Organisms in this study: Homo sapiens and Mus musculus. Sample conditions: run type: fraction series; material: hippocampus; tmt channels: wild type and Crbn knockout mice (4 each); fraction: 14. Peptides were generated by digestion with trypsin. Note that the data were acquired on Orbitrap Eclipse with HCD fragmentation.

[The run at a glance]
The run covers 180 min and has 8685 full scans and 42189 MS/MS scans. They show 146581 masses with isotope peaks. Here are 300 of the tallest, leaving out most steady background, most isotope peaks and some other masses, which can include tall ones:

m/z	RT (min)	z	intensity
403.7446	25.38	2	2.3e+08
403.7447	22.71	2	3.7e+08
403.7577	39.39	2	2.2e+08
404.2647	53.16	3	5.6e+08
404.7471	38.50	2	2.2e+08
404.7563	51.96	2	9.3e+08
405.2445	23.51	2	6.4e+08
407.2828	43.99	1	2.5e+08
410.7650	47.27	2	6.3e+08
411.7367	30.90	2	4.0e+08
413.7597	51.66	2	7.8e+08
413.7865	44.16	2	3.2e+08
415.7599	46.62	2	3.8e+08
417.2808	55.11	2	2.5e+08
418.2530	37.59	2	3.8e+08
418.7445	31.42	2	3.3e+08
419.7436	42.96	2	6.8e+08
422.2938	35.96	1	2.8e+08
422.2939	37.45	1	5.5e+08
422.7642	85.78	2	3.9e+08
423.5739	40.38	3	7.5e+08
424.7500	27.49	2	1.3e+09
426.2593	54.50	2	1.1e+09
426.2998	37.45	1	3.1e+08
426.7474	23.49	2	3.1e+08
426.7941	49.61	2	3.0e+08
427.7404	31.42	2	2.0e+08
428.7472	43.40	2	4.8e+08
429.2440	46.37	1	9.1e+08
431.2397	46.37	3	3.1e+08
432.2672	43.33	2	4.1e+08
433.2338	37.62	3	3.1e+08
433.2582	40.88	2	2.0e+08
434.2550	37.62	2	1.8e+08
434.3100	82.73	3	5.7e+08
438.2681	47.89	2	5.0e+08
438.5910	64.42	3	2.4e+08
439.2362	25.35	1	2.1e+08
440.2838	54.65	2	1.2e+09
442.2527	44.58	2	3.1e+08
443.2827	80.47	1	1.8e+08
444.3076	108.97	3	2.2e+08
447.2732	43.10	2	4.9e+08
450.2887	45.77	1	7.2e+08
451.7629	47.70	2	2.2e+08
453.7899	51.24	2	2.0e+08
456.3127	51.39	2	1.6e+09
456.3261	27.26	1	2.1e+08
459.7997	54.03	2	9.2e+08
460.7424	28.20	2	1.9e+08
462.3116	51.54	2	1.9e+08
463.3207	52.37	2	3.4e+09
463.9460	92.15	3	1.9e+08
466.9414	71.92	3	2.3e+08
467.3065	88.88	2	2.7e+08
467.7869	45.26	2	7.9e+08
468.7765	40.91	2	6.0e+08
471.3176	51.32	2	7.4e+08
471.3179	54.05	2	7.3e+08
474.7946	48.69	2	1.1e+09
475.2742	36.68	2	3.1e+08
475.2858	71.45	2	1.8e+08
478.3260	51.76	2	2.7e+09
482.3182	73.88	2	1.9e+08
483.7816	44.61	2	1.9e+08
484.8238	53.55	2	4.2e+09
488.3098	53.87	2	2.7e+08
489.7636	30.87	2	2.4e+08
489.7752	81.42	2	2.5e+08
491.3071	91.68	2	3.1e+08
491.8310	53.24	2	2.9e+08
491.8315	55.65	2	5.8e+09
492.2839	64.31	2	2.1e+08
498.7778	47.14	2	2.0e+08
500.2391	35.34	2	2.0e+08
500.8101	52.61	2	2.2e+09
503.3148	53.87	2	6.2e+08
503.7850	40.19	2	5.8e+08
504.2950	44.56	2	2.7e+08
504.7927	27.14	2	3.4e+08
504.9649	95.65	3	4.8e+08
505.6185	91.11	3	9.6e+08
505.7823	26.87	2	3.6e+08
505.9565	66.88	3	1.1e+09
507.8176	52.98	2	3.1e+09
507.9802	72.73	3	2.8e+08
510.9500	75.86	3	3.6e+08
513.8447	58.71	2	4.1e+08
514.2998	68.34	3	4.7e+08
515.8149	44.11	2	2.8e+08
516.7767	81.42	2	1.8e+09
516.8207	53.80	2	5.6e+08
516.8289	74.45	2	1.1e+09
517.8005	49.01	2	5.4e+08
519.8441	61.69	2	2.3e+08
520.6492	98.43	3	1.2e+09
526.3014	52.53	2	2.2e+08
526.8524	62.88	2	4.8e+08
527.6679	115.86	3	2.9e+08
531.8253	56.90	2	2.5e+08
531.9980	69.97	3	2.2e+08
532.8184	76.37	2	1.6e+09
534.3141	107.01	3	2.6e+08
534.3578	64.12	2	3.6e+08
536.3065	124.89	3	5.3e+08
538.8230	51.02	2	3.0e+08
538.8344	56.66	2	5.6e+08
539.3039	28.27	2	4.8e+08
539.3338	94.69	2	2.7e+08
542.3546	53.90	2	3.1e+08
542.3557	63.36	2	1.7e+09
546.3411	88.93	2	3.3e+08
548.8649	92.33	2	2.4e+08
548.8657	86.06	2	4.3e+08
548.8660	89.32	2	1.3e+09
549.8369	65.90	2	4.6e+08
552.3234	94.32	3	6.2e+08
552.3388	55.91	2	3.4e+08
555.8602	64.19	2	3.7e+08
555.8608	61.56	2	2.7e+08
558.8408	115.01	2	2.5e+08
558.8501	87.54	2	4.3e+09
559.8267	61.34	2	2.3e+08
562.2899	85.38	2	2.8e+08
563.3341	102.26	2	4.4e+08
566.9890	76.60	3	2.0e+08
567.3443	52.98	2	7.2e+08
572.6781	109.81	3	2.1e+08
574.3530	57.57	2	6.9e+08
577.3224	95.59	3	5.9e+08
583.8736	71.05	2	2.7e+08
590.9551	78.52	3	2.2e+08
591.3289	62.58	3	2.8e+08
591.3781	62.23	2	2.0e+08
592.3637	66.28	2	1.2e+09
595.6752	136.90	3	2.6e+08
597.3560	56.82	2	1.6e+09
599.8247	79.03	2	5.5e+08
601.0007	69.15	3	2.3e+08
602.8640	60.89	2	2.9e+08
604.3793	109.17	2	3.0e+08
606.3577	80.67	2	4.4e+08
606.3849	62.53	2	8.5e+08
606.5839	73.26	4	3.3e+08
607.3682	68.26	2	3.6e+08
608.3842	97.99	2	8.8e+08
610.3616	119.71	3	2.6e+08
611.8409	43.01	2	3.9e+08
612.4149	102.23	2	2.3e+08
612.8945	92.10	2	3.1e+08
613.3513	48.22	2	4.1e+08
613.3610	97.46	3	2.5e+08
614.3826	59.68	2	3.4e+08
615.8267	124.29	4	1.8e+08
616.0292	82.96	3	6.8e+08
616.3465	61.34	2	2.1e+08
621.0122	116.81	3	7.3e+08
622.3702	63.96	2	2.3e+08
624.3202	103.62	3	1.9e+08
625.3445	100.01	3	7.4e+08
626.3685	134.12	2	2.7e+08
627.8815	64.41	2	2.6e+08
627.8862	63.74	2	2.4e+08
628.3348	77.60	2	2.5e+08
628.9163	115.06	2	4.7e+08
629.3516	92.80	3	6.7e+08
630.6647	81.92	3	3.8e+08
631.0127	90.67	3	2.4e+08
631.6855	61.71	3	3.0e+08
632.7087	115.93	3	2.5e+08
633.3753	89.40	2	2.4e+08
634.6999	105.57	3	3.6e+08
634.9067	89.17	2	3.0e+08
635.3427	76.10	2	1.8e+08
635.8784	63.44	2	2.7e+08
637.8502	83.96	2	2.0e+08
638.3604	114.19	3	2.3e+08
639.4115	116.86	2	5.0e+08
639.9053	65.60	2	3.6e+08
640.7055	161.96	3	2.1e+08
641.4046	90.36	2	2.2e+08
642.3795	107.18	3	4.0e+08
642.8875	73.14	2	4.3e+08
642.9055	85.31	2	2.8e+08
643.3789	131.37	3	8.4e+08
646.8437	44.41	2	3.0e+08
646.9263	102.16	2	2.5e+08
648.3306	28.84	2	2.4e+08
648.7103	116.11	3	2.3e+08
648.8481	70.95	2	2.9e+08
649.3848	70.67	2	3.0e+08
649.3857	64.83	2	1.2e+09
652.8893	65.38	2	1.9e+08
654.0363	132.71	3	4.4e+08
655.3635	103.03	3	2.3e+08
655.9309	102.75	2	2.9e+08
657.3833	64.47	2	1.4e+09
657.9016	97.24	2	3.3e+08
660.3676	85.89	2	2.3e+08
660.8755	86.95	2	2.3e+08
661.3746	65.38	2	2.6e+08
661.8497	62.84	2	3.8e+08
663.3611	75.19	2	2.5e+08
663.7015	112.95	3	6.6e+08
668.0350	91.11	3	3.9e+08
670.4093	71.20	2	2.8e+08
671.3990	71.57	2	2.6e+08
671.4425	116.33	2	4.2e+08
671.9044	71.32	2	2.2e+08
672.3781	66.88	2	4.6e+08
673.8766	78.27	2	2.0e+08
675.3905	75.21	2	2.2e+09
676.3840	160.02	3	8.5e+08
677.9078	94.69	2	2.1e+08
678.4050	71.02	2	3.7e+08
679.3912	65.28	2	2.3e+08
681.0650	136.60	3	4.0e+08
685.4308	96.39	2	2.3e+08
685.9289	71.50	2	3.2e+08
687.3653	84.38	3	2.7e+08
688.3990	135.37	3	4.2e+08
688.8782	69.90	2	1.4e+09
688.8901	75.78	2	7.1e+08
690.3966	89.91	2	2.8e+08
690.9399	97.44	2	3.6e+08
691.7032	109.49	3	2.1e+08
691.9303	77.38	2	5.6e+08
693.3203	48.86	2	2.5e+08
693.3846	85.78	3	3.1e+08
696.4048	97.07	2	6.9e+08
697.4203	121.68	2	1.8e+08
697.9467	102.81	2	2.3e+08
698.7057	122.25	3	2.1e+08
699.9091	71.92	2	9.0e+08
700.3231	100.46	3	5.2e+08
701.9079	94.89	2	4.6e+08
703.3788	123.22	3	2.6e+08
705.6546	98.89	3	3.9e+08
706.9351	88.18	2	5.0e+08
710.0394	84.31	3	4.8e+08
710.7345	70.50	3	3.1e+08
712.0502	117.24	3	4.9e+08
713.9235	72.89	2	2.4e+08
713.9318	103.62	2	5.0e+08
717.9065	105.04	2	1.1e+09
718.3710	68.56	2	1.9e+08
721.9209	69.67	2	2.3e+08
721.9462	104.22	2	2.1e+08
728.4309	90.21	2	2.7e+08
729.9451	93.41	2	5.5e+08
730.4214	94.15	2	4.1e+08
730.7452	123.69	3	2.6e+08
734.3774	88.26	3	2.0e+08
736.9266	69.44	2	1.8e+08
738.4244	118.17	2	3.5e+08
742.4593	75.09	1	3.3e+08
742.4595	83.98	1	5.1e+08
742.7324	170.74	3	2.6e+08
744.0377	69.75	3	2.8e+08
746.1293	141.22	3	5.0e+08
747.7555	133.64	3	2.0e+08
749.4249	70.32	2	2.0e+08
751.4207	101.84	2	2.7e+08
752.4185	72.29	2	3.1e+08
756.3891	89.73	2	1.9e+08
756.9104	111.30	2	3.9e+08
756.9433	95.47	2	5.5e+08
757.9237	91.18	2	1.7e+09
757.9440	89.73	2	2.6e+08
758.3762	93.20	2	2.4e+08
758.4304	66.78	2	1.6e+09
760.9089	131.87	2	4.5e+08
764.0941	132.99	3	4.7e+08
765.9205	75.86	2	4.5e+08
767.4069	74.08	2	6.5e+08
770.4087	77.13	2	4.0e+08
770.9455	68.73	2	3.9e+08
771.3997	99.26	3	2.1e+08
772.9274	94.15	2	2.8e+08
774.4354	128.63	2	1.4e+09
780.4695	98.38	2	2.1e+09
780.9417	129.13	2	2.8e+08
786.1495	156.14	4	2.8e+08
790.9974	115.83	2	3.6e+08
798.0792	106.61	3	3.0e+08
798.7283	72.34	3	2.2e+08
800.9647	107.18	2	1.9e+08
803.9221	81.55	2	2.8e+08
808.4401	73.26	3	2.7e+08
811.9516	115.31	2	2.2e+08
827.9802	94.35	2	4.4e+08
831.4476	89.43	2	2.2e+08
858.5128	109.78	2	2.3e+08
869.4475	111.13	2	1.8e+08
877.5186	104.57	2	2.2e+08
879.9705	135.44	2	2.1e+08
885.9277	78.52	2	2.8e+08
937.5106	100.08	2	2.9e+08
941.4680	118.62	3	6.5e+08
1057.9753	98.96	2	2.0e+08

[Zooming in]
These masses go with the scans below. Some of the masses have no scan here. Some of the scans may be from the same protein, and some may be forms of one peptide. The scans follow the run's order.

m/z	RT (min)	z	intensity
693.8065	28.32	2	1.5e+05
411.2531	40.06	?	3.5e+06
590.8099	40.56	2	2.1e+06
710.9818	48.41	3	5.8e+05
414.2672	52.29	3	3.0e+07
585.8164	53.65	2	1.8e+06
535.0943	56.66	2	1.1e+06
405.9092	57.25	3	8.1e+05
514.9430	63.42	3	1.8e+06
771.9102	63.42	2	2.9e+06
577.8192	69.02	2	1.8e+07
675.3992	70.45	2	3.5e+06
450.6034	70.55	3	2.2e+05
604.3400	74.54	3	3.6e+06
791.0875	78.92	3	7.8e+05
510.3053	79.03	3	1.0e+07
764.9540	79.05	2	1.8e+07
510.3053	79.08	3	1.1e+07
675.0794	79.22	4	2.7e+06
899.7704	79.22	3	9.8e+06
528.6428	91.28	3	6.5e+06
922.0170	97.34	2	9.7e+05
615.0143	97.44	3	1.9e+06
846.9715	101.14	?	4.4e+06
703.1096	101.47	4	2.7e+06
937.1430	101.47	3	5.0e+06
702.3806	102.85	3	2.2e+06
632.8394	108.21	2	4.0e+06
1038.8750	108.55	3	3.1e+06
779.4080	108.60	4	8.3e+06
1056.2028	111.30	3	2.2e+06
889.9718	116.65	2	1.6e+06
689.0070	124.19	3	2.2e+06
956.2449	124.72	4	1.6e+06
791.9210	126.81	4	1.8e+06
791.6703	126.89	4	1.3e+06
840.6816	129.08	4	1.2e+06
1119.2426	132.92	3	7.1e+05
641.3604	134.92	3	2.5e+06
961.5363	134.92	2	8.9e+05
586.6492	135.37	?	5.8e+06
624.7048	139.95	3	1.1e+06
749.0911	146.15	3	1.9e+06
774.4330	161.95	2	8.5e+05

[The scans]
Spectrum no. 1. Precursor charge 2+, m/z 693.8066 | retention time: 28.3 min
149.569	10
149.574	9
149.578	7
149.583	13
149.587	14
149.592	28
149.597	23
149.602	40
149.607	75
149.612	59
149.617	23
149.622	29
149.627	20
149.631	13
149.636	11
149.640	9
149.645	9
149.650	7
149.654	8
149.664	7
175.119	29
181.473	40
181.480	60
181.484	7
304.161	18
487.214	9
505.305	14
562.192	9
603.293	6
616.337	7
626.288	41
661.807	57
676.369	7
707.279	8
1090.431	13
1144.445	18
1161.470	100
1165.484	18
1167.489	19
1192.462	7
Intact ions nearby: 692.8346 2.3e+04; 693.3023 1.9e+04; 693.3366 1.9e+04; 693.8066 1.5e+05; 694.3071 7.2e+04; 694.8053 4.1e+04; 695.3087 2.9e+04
Candidate sequences: {"(tmtpro)-NNM(ox)NC(cam)EER": "90%"}
Peak assignments:
y_1	175.119
y_2	304.161
y_5	707.279
b_3-CH4SO	616.337
a_2	505.305
prec-CH4SO²⁺	661.807

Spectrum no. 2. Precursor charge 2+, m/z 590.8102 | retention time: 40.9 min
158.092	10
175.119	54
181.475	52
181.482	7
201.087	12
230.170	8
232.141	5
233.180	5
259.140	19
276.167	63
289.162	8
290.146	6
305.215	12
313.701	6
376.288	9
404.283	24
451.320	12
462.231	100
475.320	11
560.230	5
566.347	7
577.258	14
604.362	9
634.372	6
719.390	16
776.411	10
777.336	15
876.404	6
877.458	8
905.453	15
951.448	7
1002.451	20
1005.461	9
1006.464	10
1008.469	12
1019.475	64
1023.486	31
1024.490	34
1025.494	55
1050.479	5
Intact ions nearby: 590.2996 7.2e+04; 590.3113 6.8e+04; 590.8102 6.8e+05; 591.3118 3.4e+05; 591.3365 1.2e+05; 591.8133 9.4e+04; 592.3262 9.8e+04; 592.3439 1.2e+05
Candidate sequences: {"(tmtpro)-VAEDGETR": "99%"}
Peak assignments:
y_1	175.119
y_2	276.167
y_4	462.231
y_5	577.258
y_7	777.336
b_1	404.283
b_2	475.320
b_3	604.362
b_4	719.390
b_5	776.411
b_6	905.453
y_1-NH3	158.092
y_2-NH3	259.140
y_5-NH3	560.230
a_1	376.288
a_6	877.458
AE internal	201.087
cleaved tag	305.215

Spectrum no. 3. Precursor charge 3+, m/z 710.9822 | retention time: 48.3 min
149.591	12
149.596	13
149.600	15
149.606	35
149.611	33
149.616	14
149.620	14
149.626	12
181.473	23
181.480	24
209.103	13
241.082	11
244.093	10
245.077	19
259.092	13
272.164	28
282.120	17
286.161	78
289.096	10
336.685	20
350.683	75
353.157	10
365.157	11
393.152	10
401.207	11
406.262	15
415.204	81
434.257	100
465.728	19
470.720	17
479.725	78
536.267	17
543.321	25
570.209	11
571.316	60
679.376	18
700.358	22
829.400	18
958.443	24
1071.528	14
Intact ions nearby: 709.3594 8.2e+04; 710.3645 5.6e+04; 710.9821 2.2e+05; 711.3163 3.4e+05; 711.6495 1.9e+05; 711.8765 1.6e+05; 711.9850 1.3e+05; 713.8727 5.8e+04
Candidate sequences: {"(tmtpro)-EHEEELC(cam)QSGHATGQD": "90%"}
Peak assignments:
b_1	434.257
b_2	571.316
b_2²⁺	286.161
b_3	700.358
b_3²⁺	350.683
b_4	829.400
b_4²⁺	415.204
b_5	958.443
b_5²⁺	479.725
b_6	1071.528
b_6²⁺	536.267
y_2-H2O	244.093
y_2-NH3	245.077
b_5-H2O²⁺	470.720
a_1	406.262
a_2	543.321
HA internal	209.103
EE-H2O internal	241.082
EE internal	259.092
SGH internal	282.120
C(cam)Q internal	289.096
SGHA internal	353.157

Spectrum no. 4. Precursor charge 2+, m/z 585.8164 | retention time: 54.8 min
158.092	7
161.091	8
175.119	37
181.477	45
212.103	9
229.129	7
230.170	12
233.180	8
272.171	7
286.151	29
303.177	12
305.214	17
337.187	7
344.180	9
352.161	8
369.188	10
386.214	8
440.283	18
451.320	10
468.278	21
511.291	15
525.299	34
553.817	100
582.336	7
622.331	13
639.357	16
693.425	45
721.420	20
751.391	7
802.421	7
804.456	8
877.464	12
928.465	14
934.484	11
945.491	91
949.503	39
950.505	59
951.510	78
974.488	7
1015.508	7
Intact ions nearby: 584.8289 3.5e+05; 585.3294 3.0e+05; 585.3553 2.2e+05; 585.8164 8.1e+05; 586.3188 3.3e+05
Candidate sequences: {"(tmtpro)-YGPVM(ox)QR": "98%"}
Peak assignments:
y_1	175.119
y_2	303.177
b_1	468.278
b_2	525.299
b_4	721.420
y_1-NH3	158.092
y_2-NH3	286.151
y_3-CH4SO	386.214
y_5-CH4SO	582.336
y_6-CH4SO	639.357
b_5-CH4SO	804.456
a_1	440.283
a_4	693.425
prec-CH4SO²⁺	553.817
cleaved tag	305.214

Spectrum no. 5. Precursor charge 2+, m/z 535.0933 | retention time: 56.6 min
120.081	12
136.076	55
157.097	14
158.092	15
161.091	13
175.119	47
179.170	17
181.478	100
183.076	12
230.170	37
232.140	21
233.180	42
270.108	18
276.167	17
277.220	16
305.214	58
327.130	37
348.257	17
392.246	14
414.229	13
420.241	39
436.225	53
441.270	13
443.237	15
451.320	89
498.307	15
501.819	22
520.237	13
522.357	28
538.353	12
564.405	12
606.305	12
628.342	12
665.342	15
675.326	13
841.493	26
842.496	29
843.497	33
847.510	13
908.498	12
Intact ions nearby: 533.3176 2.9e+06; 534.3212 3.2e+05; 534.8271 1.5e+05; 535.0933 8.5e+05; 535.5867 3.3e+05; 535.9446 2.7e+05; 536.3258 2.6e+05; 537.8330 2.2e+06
Candidate sequences: unassigned

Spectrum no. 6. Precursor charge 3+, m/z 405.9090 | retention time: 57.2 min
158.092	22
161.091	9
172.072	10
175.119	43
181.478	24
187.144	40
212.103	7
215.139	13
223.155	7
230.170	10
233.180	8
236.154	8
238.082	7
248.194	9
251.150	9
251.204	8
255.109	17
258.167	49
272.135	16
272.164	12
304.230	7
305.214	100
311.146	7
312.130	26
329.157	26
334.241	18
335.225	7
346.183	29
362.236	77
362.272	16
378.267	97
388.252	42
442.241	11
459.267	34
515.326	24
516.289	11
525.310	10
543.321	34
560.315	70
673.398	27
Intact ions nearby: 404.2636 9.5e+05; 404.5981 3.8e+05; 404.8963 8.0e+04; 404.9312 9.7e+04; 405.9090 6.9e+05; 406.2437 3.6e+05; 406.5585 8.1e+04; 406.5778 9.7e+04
Candidate sequences: {"(tmtpro)-THLTIGNR": "99%"}
Peak assignments:
y_1	175.119
y_3	346.183
y_4	459.267
y_5	560.315
y_6	673.398
b_2	543.321
b_2²⁺	272.164
y_1-NH3	158.092
y_2-NH3	272.135
y_3-NH3	329.157
y_4-NH3	442.241
b_2-H2O	525.310
a_1	378.267
a_2	515.326
GN internal	172.072
LT-CO internal	187.144
LT internal	215.139
HL-CO internal	223.155
HL internal	251.150
cleaved tag	305.214

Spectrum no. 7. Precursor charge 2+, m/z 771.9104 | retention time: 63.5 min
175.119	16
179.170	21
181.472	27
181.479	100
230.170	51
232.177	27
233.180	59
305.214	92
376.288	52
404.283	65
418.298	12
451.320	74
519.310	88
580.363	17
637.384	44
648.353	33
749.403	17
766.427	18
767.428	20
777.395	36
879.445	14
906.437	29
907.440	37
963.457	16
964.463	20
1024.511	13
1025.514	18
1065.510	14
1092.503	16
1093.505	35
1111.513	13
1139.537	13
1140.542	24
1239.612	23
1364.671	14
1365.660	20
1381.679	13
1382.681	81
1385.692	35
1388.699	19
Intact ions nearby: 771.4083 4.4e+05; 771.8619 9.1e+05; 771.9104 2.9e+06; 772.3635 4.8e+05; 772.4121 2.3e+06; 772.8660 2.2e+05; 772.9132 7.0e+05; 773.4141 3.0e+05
Candidate sequences: {"(tmtpro)-VDEEEGEK(tmtpro)": "99%"}
Peak assignments:
y_1	451.320
y_2	580.363
y_3	637.384
y_4	766.427
y_6	1024.511
y_7	1139.537
b_1	404.283
b_2	519.310
b_3	648.353
b_4	777.395
b_5	906.437
b_6	963.457
b_7	1092.503
y_4-NH3	749.403
a_1	376.288
cleaved tag	305.214

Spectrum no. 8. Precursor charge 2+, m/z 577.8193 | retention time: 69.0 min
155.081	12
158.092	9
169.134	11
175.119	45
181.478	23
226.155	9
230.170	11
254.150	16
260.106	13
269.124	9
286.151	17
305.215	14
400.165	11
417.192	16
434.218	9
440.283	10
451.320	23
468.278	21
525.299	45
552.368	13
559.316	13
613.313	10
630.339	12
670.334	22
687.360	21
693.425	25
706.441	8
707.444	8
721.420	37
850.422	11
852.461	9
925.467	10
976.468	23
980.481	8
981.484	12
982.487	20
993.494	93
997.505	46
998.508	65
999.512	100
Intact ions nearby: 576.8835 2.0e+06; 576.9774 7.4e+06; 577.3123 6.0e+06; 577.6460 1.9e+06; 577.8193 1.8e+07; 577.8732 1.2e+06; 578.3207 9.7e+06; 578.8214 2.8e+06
Against scan 4, this peptide measures about 15.99 Da lighter. The peaks in common include that scan's b_1, b_2, b_4 and y_1.
Candidate sequences: {"(tmtpro)-YGPVMQR": "99%"}
Peak assignments:
y_1	175.119
y_3	434.218
y_5	630.339
y_6	687.360
b_1	468.278
b_2	525.299
b_4	721.420
b_5	852.461
y_1-NH3	158.092
y_2-NH3	286.151
y_3-NH3	417.192
y_5-NH3	613.313
y_6-NH3	670.334
a_1	440.283
a_4	693.425
GPV internal	254.150
cleaved tag	305.215

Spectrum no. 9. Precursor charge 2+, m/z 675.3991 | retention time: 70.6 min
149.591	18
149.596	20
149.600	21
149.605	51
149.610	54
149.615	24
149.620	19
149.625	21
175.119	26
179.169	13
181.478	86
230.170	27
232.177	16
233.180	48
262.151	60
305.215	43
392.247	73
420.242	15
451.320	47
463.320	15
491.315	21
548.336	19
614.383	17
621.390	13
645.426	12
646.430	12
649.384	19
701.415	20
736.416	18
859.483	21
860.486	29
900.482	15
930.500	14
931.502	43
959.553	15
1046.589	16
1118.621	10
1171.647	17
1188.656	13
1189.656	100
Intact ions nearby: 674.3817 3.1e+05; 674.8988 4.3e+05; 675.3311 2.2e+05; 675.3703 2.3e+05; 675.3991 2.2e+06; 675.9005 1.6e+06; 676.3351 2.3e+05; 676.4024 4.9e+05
Candidate sequences: {"(tmtpro)-SVGTSYK(tmtpro)": "99%"}
Peak assignments:
y_1	451.320
y_2	614.383
y_3	701.415
y_5	859.483
b_1	392.247
b_2	491.315
b_3	548.336
b_4	649.384
b_5	736.416
a_2	463.320
a_4	621.390
cleaved tag	305.215

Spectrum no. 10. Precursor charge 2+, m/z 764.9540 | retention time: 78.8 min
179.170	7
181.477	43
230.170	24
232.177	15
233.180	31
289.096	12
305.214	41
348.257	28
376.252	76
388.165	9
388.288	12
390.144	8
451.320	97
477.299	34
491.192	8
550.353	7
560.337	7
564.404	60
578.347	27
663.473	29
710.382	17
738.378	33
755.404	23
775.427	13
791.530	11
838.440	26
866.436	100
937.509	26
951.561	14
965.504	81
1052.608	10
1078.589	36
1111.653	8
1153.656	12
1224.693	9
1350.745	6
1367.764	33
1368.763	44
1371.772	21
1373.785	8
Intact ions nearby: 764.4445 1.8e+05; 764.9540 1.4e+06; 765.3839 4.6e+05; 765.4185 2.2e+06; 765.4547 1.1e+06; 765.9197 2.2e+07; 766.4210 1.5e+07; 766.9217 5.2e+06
Candidate sequences: {"(tmtpro)-ATTC(cam)QVIK(tmtpro)": "99%"}
Peak assignments:
y_1	451.320
y_2	564.404
y_3	663.473
y_4	791.530
y_5	951.561
y_6	1052.608
y_7	1153.656
b_1	376.252
b_2	477.299
b_3	578.347
b_4	738.378
b_5	866.436
b_6	965.504
b_7	1078.589
b_3-H2O	560.337
a_1	348.257
a_3	550.353
a_4	710.382
a_5	838.440
a_6	937.509
C(cam)Q internal	289.096
C(cam)QV internal	388.165
TC(cam)Q internal	390.144
TTC(cam)Q internal	491.192
cleaved tag	305.214

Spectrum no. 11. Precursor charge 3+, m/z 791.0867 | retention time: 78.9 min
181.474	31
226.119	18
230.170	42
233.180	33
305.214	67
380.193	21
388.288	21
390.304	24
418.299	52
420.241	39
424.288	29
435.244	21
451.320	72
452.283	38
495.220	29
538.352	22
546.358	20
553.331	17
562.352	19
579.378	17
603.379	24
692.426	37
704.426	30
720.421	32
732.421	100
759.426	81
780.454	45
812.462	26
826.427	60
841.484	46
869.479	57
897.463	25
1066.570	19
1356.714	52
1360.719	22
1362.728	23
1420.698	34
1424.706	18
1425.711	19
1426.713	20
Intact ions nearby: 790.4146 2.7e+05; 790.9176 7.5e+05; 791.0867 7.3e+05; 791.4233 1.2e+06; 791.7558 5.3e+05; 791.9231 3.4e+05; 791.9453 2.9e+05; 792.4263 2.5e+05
Candidate sequences: {"(tmtpro)-IQGEHPGPQDEVSNQK(tmtpro)": "99%"}
Peak assignments:
y_1	451.320
y_2	579.378
y_4	780.454
b_1	418.299
b_2	546.358
b_3	603.379
b_4	732.421
b_5	869.479
b_5²⁺	435.244
y_2-NH3	562.352
a_1	390.304
a_4	704.426
a_5	841.484
PGPQ internal	380.193
PGPQD internal	495.220
cleaved tag	305.214

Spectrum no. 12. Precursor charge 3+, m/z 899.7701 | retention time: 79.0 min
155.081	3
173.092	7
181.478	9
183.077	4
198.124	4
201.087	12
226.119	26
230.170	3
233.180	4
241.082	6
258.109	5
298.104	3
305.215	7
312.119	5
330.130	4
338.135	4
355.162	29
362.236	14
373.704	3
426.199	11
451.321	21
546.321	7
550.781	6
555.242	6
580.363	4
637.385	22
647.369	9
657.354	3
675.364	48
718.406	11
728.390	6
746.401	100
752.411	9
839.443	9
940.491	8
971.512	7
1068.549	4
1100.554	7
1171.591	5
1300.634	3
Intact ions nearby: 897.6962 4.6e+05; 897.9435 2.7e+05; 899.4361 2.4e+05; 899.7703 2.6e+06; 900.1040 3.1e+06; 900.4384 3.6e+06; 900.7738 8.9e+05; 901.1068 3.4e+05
Candidate sequences: {"(tmtpro)-GPSEAPQEAEAEEGATSDGEK(tmtpro)": "99%"}
Peak assignments:
y_1	451.321
y_2	580.363
y_3	637.385
y_4	752.411
y_5	839.443
y_6	940.491
y_8	1068.549
b_1	362.236
b_3	546.321
b_4	675.364
b_5	746.401
b_7	971.512
b_8	1100.554
b_9	1171.591
b_10	1300.634
b_4-H2O	657.354
b_5-H2O	728.390
a_4	647.369
a_5	718.406
AT-H2O internal	155.081
AT internal	173.092
EA-H2O internal	183.077
PQ-CO internal	198.124
EA internal	201.087
PQ internal	226.119
QE internal	258.109
EAE-H2O internal	312.119
EAE internal	330.130
PQE internal	355.162
EAPQ internal	426.199
PQEAE internal	555.242
cleaved tag	305.215

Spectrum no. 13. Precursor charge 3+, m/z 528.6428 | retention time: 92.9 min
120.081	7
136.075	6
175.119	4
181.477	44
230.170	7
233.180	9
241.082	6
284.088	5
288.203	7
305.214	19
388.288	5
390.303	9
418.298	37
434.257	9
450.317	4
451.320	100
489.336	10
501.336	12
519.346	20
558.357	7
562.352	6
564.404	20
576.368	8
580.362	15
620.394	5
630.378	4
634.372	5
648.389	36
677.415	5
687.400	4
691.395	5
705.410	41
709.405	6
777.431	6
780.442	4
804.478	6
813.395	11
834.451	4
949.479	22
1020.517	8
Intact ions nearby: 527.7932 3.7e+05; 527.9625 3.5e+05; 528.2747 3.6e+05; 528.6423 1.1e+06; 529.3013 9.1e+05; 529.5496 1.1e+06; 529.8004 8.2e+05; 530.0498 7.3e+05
Candidate sequences: {"(tmtpro)-LTEEGDALK(tmtpro)": "99%"}
Peak assignments:
y_1	451.320
y_2	564.404
b_1	418.298
b_2	519.346
b_3	648.389
b_4	777.431
b_5	834.451
b_6	949.479
b_7	1020.517
b_2-H2O	501.336
b_3-H2O	630.378
a_1	390.303
a_3	620.394
cleaved tag	305.214

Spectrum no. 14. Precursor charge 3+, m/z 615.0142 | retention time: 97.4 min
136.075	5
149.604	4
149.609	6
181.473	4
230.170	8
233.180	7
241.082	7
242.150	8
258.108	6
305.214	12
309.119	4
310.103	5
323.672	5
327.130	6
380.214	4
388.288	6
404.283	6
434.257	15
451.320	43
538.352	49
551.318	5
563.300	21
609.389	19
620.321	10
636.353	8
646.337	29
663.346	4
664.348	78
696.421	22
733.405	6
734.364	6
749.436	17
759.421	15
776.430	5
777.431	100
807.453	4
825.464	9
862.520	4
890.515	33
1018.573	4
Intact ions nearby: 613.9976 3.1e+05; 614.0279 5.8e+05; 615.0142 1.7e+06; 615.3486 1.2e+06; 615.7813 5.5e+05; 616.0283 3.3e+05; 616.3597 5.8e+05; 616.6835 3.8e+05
Candidate sequences: {"(tmtpro)-EETLLQESASK(tmtpro)": "99%"}
Peak assignments:
y_1	451.320
y_2	538.352
y_3	609.389
y_4	696.421
y_5	825.464
b_1	434.257
b_2	563.300
b_3	664.348
b_4	777.431
b_5	890.515
b_6	1018.573
y_5-H2O	807.453
b_3-H2O	646.337
b_4-H2O	759.421
a_3	636.353
a_4	749.436
a_5	862.520
LQ internal	242.150
QE internal	258.108
cleaved tag	305.214

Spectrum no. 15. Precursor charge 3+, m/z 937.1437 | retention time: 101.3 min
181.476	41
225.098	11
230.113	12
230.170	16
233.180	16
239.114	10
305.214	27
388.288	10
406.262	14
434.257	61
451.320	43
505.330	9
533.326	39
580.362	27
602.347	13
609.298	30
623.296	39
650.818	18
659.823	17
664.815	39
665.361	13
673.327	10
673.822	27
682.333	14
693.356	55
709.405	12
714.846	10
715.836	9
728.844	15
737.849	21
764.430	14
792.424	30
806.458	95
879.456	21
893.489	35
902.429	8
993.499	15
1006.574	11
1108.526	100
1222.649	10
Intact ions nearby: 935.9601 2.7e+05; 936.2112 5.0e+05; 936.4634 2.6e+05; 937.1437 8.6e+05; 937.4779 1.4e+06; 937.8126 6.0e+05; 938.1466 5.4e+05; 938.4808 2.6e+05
Candidate sequences: {"(tmtpro)-EVC(cam)VSGGDHTQLTDLSPEEK(tmtpro)": "99%"}
Peak assignments:
y_1	451.320
y_2	580.362
y_3	709.405
y_4	806.458
y_5	893.489
y_6	1006.574
y_8	1222.649
b_1	434.257
b_2	533.326
b_3	693.356
b_4	792.424
b_5	879.456
b_7	993.499
b_8	1108.526
b_9²⁺	623.296
b_10²⁺	673.822
b_11²⁺	737.849
b_14²⁺	902.429
b_10-H2O²⁺	664.815
b_11-H2O²⁺	728.844
a_1	406.262
a_2	505.330
a_3	665.361
a_4	764.430
TQ internal	230.113
HT internal	239.114
cleaved tag	305.214

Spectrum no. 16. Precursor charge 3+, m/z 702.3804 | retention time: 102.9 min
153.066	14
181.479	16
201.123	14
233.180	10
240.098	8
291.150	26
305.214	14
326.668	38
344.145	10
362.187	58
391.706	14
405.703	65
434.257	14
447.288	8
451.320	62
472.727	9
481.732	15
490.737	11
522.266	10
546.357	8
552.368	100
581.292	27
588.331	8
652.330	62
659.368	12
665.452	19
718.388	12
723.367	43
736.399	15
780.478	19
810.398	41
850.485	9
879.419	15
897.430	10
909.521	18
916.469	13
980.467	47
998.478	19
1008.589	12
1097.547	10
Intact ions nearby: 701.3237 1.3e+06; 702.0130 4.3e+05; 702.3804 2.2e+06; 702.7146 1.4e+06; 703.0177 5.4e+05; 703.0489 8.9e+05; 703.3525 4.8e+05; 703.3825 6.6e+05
Candidate sequences: {"(tmtpro)-EM(ox)AASSTVVEDITK(tmtpro)": "99%"}
Peak assignments:
y_1	451.320
y_2	552.368
y_3	665.452
y_4	780.478
y_5	909.521
y_6	1008.589
b_1	434.257
b_2	581.292
b_3	652.330
b_4	723.367
b_5	810.398
b_6	897.430
b_7	998.478
b_8	1097.547
b_3-CH4SO	588.331
b_4-CH4SO	659.368
b_6-H2O	879.419
b_7-H2O	980.467
TV internal	201.123
VED internal	344.145
cleaved tag	305.214

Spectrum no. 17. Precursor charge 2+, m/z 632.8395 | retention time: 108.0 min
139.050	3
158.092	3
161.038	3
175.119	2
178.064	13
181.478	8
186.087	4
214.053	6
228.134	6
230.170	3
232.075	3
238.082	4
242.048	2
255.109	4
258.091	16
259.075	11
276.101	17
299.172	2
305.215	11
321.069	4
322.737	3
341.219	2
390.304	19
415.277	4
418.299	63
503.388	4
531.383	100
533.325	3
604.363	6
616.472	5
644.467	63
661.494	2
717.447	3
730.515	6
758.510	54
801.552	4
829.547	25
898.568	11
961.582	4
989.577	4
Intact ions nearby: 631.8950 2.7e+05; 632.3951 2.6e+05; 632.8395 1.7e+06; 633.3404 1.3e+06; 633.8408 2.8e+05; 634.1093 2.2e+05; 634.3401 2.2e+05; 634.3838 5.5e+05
Candidate sequences: {"(tmtpro)-ILLNAC(cam)C(cam)P": "99%"}
Peak assignments:
y_2	276.101
b_1	418.299
b_2	531.383
b_3	644.467
b_4	758.510
b_5	829.547
b_6	989.577
y_2-H2O	258.091
a_1	390.304
a_2	503.388
a_3	616.472
a_4	730.515
a_5	801.552
a_6	961.582
NA-CO internal	158.092
NA internal	186.087
LN internal	228.134
AC(cam) internal	232.075
LNA internal	299.172
C(cam)C(cam) internal	321.069
LLN internal	341.219
cleaved tag	305.215

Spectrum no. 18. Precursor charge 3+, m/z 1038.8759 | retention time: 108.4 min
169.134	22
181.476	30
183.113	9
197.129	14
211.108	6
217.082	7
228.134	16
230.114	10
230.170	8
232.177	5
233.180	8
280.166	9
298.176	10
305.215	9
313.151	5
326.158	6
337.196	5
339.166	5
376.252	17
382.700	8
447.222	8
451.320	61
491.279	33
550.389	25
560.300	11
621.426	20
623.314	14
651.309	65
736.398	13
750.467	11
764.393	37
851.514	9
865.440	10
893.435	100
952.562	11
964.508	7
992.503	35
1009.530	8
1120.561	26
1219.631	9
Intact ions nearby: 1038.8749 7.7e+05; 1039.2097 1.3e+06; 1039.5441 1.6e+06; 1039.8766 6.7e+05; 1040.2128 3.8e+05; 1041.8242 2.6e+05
Candidate sequences: {"(tmtpro)-ADC(cam)IEVQVQSSDTPVTQTTEAVK(tmtpro)": "99%"}
Peak assignments:
y_1	451.320
y_2	550.389
y_3	621.426
y_4	750.467
y_5	851.514
y_6	952.562
b_1	376.252
b_2	491.279
b_3	651.309
b_4	764.393
b_5	893.435
b_6	992.503
b_7	1120.561
b_8	1219.631
a_3	623.314
a_4	736.398
a_5	865.440
a_6	964.508
PV-CO internal	169.134
PV internal	197.129
DT internal	217.082
VQ internal	228.134
TQ internal	230.114
TPV-H2O internal	280.166
TPV internal	298.176
cleaved tag	305.215

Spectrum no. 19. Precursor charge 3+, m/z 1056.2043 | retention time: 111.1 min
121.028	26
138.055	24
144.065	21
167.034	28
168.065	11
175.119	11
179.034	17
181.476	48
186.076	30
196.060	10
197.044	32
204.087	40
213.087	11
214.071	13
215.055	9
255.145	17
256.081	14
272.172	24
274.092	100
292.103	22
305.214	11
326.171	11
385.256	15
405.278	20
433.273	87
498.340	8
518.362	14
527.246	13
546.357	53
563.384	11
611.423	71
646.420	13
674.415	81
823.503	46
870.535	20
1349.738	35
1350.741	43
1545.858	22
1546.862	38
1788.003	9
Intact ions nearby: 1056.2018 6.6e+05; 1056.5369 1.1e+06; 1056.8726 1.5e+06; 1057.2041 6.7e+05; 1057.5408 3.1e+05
Candidate sequences: not identified

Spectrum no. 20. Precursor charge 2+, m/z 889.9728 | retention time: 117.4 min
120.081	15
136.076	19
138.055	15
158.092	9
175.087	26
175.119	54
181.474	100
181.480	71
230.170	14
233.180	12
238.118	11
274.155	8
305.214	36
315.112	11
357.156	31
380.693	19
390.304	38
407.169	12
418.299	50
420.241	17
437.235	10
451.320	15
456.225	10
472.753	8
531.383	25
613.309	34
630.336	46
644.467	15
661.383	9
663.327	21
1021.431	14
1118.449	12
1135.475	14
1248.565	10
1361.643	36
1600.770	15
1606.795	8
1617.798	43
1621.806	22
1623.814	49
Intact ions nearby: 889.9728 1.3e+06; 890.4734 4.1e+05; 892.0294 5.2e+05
Relative to scan 17, this peptide measures about 514.27 Da heavier. Shared peaks include scan 17's b_1, b_2 and b_3.
Candidate sequences: {"(tmtpro)-ILLNAC(cam)C(cam)P(ox)GWVR": "55%", "(tmtpro)-ILLNAC(cam)C(cam)PGW(ox)VR": "15%"}
Peak assignments for the first candidate:
y_1	175.119
y_5	630.336
y_8	1021.431
y_9	1135.475
y_10	1248.565
y_11	1361.643
b_1	418.299
b_2	531.383
b_3	644.467
y_1-NH3	158.092
y_5-NH3	613.309
y_9-NH3	1118.449
a_1	390.304
P(ox)GW internal	357.156
P(ox)GWV internal	456.225
cleaved tag	305.214

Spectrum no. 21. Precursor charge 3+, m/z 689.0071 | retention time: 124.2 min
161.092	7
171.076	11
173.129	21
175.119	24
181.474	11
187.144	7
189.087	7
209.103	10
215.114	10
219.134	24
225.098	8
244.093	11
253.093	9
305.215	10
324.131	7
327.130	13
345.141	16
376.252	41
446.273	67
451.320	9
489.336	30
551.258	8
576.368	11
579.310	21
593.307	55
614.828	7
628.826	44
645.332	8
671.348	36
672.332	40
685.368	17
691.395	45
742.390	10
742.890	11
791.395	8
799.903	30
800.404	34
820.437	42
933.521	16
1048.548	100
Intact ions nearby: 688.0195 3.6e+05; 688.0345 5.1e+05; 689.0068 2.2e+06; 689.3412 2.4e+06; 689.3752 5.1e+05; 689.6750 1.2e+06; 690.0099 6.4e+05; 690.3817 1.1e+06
Candidate sequences: {"(tmtpro)-AISDELDHALNDM(ox)TSI": "99%"}
Peak assignments:
y_2	219.134
b_1	376.252
b_2	489.336
b_3	576.368
b_4	691.395
b_5	820.437
b_6	933.521
b_7	1048.548
b_8²⁺	593.307
b_9²⁺	628.826
b_10²⁺	685.368
b_11²⁺	742.390
b_12²⁺	799.903
b_12-NH3²⁺	791.395
TS-CO internal	161.092
TS-H2O internal	171.076
TS internal	189.087
HA internal	209.103
DH-CO internal	225.098
DH internal	253.093
DHA internal	324.131
cleaved tag	305.215
b_11²⁺ isotope	742.890
b_12²⁺ isotope	800.404

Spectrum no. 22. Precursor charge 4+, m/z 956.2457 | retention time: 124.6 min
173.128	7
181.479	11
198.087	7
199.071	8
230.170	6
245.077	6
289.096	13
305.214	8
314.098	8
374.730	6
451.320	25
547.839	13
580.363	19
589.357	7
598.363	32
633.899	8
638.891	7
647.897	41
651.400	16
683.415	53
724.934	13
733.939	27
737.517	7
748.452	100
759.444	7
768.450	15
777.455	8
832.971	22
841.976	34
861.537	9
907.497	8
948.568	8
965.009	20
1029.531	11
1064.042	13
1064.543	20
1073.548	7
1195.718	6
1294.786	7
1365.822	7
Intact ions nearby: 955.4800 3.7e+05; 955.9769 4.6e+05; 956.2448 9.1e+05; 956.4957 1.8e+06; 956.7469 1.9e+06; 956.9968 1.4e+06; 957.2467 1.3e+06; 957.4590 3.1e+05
Candidate sequences: {"(tmtpro)-K(tmtpro)VEETVATSEMDESLEC(cam)AGAQSLPAEK(tmtpro)": "99%"}
Peak assignments:
y_1	451.320
y_2	580.363
y_3	651.400
y_4	748.452
y_4²⁺	374.730
y_5	861.537
y_6	948.568
b_1	737.517
b_4²⁺	547.839
b_5	1195.718
b_5²⁺	598.363
b_6	1294.786
b_6²⁺	647.897
b_7	1365.822
b_7²⁺	683.415
b_8²⁺	733.939
b_9²⁺	777.455
b_10²⁺	841.976
b_11²⁺	907.497
b_12²⁺	965.009
b_13²⁺	1029.531
b_5-H2O²⁺	589.357
b_6-H2O²⁺	638.891
b_8-H2O²⁺	724.934
b_9-H2O²⁺	768.450
b_10-H2O²⁺	832.971
b_14-H2O²⁺	1064.042
b_14-NH3²⁺	1064.543
DE internal	245.077
C(cam)AG internal	289.096
cleaved tag	305.214

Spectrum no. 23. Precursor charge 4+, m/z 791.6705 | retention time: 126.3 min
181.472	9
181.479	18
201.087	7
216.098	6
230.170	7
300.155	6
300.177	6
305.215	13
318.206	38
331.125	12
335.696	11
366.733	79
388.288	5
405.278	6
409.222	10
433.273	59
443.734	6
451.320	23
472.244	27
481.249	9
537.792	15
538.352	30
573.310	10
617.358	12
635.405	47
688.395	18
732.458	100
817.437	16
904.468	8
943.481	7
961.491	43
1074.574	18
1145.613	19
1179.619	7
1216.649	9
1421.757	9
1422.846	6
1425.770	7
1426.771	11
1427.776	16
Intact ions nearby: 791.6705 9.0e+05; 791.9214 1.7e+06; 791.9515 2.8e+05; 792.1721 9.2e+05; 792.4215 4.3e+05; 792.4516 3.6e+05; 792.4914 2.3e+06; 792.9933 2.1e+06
Candidate sequences: {"(tmtpro)-QPSAESGLAAETSAVSQDLEGVPPSK(tmtpro)": "99%"}
Peak assignments:
y_1	451.320
y_2	538.352
y_3	635.405
y_3²⁺	318.206
y_4	732.458
y_4²⁺	366.733
b_1	433.273
b_3	617.358
b_4	688.395
b_5	817.437
b_6	904.468
b_7	961.491
b_8	1074.574
b_9	1145.613
b_10	1216.649
b_7-H2O	943.481
a_1	405.278
AE internal	201.087
SQ internal	216.098
LEG internal	300.155
SQD internal	331.125
cleaved tag	305.215

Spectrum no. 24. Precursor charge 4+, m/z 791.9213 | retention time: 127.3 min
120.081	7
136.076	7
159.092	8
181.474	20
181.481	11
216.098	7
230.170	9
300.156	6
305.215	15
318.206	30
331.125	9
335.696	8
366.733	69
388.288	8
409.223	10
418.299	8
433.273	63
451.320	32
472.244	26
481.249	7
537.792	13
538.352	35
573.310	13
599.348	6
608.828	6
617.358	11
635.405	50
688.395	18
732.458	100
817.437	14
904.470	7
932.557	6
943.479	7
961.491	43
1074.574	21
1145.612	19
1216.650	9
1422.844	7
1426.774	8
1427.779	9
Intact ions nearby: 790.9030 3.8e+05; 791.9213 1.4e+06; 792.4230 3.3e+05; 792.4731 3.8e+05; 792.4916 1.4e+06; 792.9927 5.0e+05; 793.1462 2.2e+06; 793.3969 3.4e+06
Candidate sequences: {"(tmtpro)-QPSAESGLAAETSAVSQDLEGVPPSK(tmtpro) isolated at M+1": "99%"}
Peak assignments:
y_1	451.320
y_2	538.352
y_3	635.405
y_3²⁺	318.206
y_4	732.458
y_4²⁺	366.733
b_1	433.273
b_3	617.358
b_4	688.395
b_5	817.437
b_6	904.470
b_7	961.491
b_8	1074.574
b_9	1145.612
b_10	1216.650
b_3-H2O	599.348
b_7-H2O	943.479
SQ internal	216.098
LEG internal	300.156
SQD internal	331.125
cleaved tag	305.215

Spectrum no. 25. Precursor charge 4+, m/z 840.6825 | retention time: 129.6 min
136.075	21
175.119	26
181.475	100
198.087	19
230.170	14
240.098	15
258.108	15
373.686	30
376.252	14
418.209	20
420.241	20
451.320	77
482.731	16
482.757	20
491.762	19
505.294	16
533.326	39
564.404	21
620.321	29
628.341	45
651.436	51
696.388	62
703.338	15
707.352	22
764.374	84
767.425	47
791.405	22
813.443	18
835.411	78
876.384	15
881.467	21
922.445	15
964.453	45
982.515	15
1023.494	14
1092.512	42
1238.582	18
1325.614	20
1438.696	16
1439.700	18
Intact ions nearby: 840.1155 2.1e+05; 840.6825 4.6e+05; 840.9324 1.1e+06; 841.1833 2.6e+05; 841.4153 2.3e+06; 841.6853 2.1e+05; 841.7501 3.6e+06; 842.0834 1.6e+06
Candidate sequences: {"(tmtpro)-AEDSGAEQLASEIEPSREESW(kyn)VSIK(tmtpro)": "80%"}
Peak assignments:
y_1	451.320
y_2	564.404
y_3	651.436
y_11²⁺	813.443
b_1	376.252
b_2	505.294
b_3	620.321
b_4	707.352
b_5	764.374
b_6	835.411
b_7	964.453
b_8	1092.512
EQ-H2O internal	240.098
EQ internal	258.108

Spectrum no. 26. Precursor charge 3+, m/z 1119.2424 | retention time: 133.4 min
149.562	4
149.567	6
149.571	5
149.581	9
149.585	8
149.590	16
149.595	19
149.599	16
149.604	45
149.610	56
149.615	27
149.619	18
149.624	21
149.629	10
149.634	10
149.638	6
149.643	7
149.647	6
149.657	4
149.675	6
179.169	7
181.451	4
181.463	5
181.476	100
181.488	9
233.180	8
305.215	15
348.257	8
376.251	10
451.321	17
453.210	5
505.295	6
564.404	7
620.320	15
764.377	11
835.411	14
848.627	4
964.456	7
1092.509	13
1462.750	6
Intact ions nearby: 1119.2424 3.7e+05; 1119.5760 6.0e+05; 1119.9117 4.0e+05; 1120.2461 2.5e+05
Candidate sequences: {"(tmtpro)-AEDSGAEQLASEIEPSREESWVSIK(tmtpro)": "90%"}
Peak assignments:
y_1	451.321
y_2	564.404
b_1	376.251
b_2	505.295
b_3	620.320
b_5	764.377
b_6	835.411
b_7	964.456
b_8	1092.509
a_1	348.257
cleaved tag	305.215

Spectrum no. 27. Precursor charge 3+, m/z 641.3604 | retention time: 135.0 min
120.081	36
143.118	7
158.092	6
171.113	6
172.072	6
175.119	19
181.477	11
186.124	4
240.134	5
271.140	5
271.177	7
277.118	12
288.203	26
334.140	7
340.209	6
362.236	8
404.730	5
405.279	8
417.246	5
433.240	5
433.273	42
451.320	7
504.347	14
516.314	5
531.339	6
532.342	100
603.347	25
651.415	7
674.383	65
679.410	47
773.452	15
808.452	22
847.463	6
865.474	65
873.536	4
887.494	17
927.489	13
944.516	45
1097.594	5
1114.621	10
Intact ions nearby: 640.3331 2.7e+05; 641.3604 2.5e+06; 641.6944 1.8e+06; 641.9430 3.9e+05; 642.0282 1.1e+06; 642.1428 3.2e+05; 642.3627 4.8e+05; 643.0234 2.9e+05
Candidate sequences: {"(tmtpro)-GAVFEGLGNVASVELR": "99%"}
Peak assignments:
y_1	175.119
y_2	288.203
y_3	417.246
y_4	516.314
y_5	603.347
y_6	674.383
y_7	773.452
y_8	887.494
y_9	944.516
y_11	1114.621
b_1	362.236
b_2	433.273
b_3	532.342
b_4	679.410
b_5	808.452
b_6	865.474
y_1-NH3	158.092
y_2-NH3	271.177
y_9-NH3	927.489
y_11-NH3	1097.594
b_6-H2O	847.463
a_2	405.279
a_3	504.347
a_4	651.415
AV-CO internal	143.118
AV internal	171.113
GN internal	172.072
GNV internal	271.140
FE internal	277.118
FEG internal	334.140
immonium F	120.081

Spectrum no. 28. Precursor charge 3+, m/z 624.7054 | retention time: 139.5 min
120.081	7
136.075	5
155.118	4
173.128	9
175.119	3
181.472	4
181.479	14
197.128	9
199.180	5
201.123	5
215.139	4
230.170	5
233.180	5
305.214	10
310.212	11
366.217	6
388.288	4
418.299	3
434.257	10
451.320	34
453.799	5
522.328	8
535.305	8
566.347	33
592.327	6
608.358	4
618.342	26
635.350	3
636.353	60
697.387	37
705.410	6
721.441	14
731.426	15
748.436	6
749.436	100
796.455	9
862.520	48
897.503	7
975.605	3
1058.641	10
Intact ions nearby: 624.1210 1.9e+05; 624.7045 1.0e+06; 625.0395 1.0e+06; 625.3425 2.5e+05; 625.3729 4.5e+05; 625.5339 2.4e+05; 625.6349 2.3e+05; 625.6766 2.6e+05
Candidate sequences: {"(tmtpro)-ETTIIITVMDK(tmtpro)": "99%"}
Peak assignments:
y_1	451.320
y_2	566.347
y_3	697.387
y_4	796.455
y_5	897.503
b_1	434.257
b_2	535.305
b_3	636.353
b_4	749.436
b_5	862.520
b_6	975.605
b_3-H2O	618.342
b_4-H2O	731.426
b_7-H2O	1058.641
a_3	608.358
a_4	721.441
TV-CO internal	173.128
TI-H2O internal	197.128
TV internal	201.123
TI internal	215.139
cleaved tag	305.214

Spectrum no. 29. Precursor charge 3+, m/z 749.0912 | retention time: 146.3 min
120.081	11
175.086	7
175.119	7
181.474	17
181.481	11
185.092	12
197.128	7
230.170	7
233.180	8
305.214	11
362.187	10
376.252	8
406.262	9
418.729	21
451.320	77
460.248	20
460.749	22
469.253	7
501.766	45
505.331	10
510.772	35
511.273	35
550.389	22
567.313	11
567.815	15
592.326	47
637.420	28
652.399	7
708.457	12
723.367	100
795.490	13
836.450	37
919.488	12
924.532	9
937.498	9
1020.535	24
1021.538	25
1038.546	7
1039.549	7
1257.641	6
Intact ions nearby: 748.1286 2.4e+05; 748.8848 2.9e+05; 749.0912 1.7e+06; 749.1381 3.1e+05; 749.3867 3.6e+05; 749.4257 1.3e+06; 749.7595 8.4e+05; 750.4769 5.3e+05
Candidate sequences: {"(tmtpro)-ASEMITTLAVESASVK(tmtpro)": "99%"}
Peak assignments:
y_1	451.320
y_2	550.389
y_3	637.420
y_4	708.457
y_5	795.490
y_6	924.532
b_1	376.252
b_3	592.326
b_4	723.367
b_5	836.450
b_6	937.498
b_7	1038.546
b_6-H2O	919.488
b_7-H2O	1020.535
cleaved tag	305.214
b_7-H2O isotope	1021.538
b_7 isotope	1039.549

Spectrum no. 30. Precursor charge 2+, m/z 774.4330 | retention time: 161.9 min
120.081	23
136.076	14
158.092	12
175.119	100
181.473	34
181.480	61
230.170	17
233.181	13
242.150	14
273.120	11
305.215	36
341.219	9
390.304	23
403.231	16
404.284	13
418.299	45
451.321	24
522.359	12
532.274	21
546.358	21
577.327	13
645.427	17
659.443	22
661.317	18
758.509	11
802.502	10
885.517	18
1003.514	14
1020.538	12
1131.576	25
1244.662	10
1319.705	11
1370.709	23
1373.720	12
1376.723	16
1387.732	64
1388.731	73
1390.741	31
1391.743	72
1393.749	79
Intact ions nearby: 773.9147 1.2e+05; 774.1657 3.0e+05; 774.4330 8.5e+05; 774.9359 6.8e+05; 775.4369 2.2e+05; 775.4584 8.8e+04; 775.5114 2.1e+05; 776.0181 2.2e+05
Candidate sequences: {"(tmtpro)-IQLVEEELDR": "99%"}
Peak assignments:
y_1	175.119
y_3	403.231
y_4	532.274
y_5	661.317
b_1	418.299
b_2	546.358
b_3	659.443
b_4	758.509
y_1-NH3	158.092
y_2-NH3	273.120
a_1	390.304
QLV internal	341.219
cleaved tag	305.215

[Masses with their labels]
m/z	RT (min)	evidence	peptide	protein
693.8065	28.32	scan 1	(tmtpro)-NNM(ox)NC(cam)EER	Protein Njmu-R1 (Q9CYI0)
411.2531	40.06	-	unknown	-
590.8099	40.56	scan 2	(tmtpro)-VAEDGETR	Bicd1
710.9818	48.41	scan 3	(tmtpro)-EHEEELC(cam)QSGHATGQD	Gsdme
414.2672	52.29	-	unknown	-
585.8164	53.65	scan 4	(tmtpro)-YGPVM(ox)QR	Nckap1
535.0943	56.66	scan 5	unknown	-
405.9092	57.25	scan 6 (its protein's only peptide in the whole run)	(tmtpro)-THLTIGNR	Pars2 (rests on one peptide)
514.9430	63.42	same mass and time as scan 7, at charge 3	(tmtpro)-VDEEEGEK(tmtpro)	Akap12
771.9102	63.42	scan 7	(tmtpro)-VDEEEGEK(tmtpro)	Akap12
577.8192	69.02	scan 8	(tmtpro)-YGPVMQR	Nckap1
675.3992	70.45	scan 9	(tmtpro)-SVGTSYK(tmtpro)	Dner
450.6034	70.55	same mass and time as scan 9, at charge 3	(tmtpro)-SVGTSYK(tmtpro)	Dner
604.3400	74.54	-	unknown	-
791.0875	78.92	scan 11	(tmtpro)-IQGEHPGPQDEVSNQK(tmtpro)	Gsdme
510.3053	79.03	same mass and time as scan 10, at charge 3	(tmtpro)-ATTC(cam)QVIK(tmtpro)	Akap12
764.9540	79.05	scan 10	(tmtpro)-ATTC(cam)QVIK(tmtpro)	Akap12
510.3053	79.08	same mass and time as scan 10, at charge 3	(tmtpro)-ATTC(cam)QVIK(tmtpro)	Akap12
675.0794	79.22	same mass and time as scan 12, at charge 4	(tmtpro)-GPSEAPQEAEAEEGATSDGEK(tmtpro)	Akap12
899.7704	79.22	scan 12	(tmtpro)-GPSEAPQEAEAEEGATSDGEK(tmtpro)	Akap12
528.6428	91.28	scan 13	(tmtpro)-LTEEGDALK(tmtpro)	Akap12
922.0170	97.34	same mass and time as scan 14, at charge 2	(tmtpro)-EETLLQESASK(tmtpro)	Bicd1
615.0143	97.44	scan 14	(tmtpro)-EETLLQESASK(tmtpro)	Bicd1
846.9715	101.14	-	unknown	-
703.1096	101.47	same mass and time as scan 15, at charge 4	(tmtpro)-EVC(cam)VSGGDHTQLTDLSPEEK(tmtpro)	Akap12
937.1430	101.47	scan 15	(tmtpro)-EVC(cam)VSGGDHTQLTDLSPEEK(tmtpro)	Akap12
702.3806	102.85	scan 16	(tmtpro)-EM(ox)AASSTVVEDITK(tmtpro)	Akap12
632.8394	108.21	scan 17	(tmtpro)-ILLNAC(cam)C(cam)P	Cbr1 (or a close relative)
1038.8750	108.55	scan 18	(tmtpro)-ADC(cam)IEVQVQSSDTPVTQTTEAVK(tmtpro)	Akap12
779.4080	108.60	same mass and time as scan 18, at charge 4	(tmtpro)-ADC(cam)IEVQVQSSDTPVTQTTEAVK(tmtpro)	Akap12
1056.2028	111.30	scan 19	unknown	-
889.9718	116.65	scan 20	(tmtpro)-ILLNAC(cam)C(cam)P(ox)GWVR (uncertain)	Cbr1, if the peptide is right
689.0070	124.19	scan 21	(tmtpro)-AISDELDHALNDM(ox)TSI	Tpm3
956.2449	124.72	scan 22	(tmtpro)-K(tmtpro)VEETVATSEMDESLEC(cam)AGAQSLPAEK(tmtpro)	Akap12
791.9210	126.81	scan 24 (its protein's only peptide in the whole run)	(tmtpro)-QPSAESGLAAETSAVSQDLEGVPPSK(tmtpro) isolated at M+1	Bcl7a (rests on one peptide)
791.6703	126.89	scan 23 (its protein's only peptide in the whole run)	(tmtpro)-QPSAESGLAAETSAVSQDLEGVPPSK(tmtpro)	Bcl7a (rests on one peptide)
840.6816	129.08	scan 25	(tmtpro)-AEDSGAEQLASEIEPSREESW(kyn)VSIK(tmtpro) (uncertain)	Akap12, if the peptide is right
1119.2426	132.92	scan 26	(tmtpro)-AEDSGAEQLASEIEPSREESWVSIK(tmtpro)	Akap12
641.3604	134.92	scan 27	(tmtpro)-GAVFEGLGNVASVELR	Protein Njmu-R1 (Q9CYI0)
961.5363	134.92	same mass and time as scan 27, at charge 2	(tmtpro)-GAVFEGLGNVASVELR	Protein Njmu-R1 (Q9CYI0)
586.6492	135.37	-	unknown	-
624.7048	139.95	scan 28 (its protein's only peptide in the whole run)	(tmtpro)-ETTIIITVMDK(tmtpro)	Syt7 (rests on one peptide)
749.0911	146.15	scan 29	(tmtpro)-ASEMITTLAVESASVK(tmtpro)	Akap12
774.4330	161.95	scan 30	(tmtpro)-IQLVEEELDR	Tpm3 (or a close relative)

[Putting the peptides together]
- Scans 1 and 27: 2 peptides of Protein Njmu-R1 (Q9CYI0). These scans cover residues 101-116 and 178-185 of its 393 residues.
- Scans 2 and 14: 2 peptides of Protein bicaudal D homolog 1 (Bicd1, Q8BR07). These scans cover residues 83-101 of its 835 residues.
- Scans 3 and 11: 2 peptides of Gasdermin-E (Gsdme, Q9Z2D3). These scans cover residues 369-384 and 497-512 of its 512 residues.
- Scans 7, 10, 12, 13, 15, 16, 18, 22, 26 and 29: 10 peptides of A-kinase anchor protein 12 (Akap12, Q9WTQ5). These scans cover residues 105-118, 322-329, 452-471, 568-588, 764-788, 1110-1117, 1364-1413, 1589-1604 and 1653-1661 of its 1684 residues. Scan 25 may belong here too.
- Scans 21 and 30: 2 peptides of Tropomyosin alpha-3 chain (Tpm3, P21107). These scans cover residues 93-102 and 270-285 of its 285 residues. 1 of the peptides could also come from a close relative.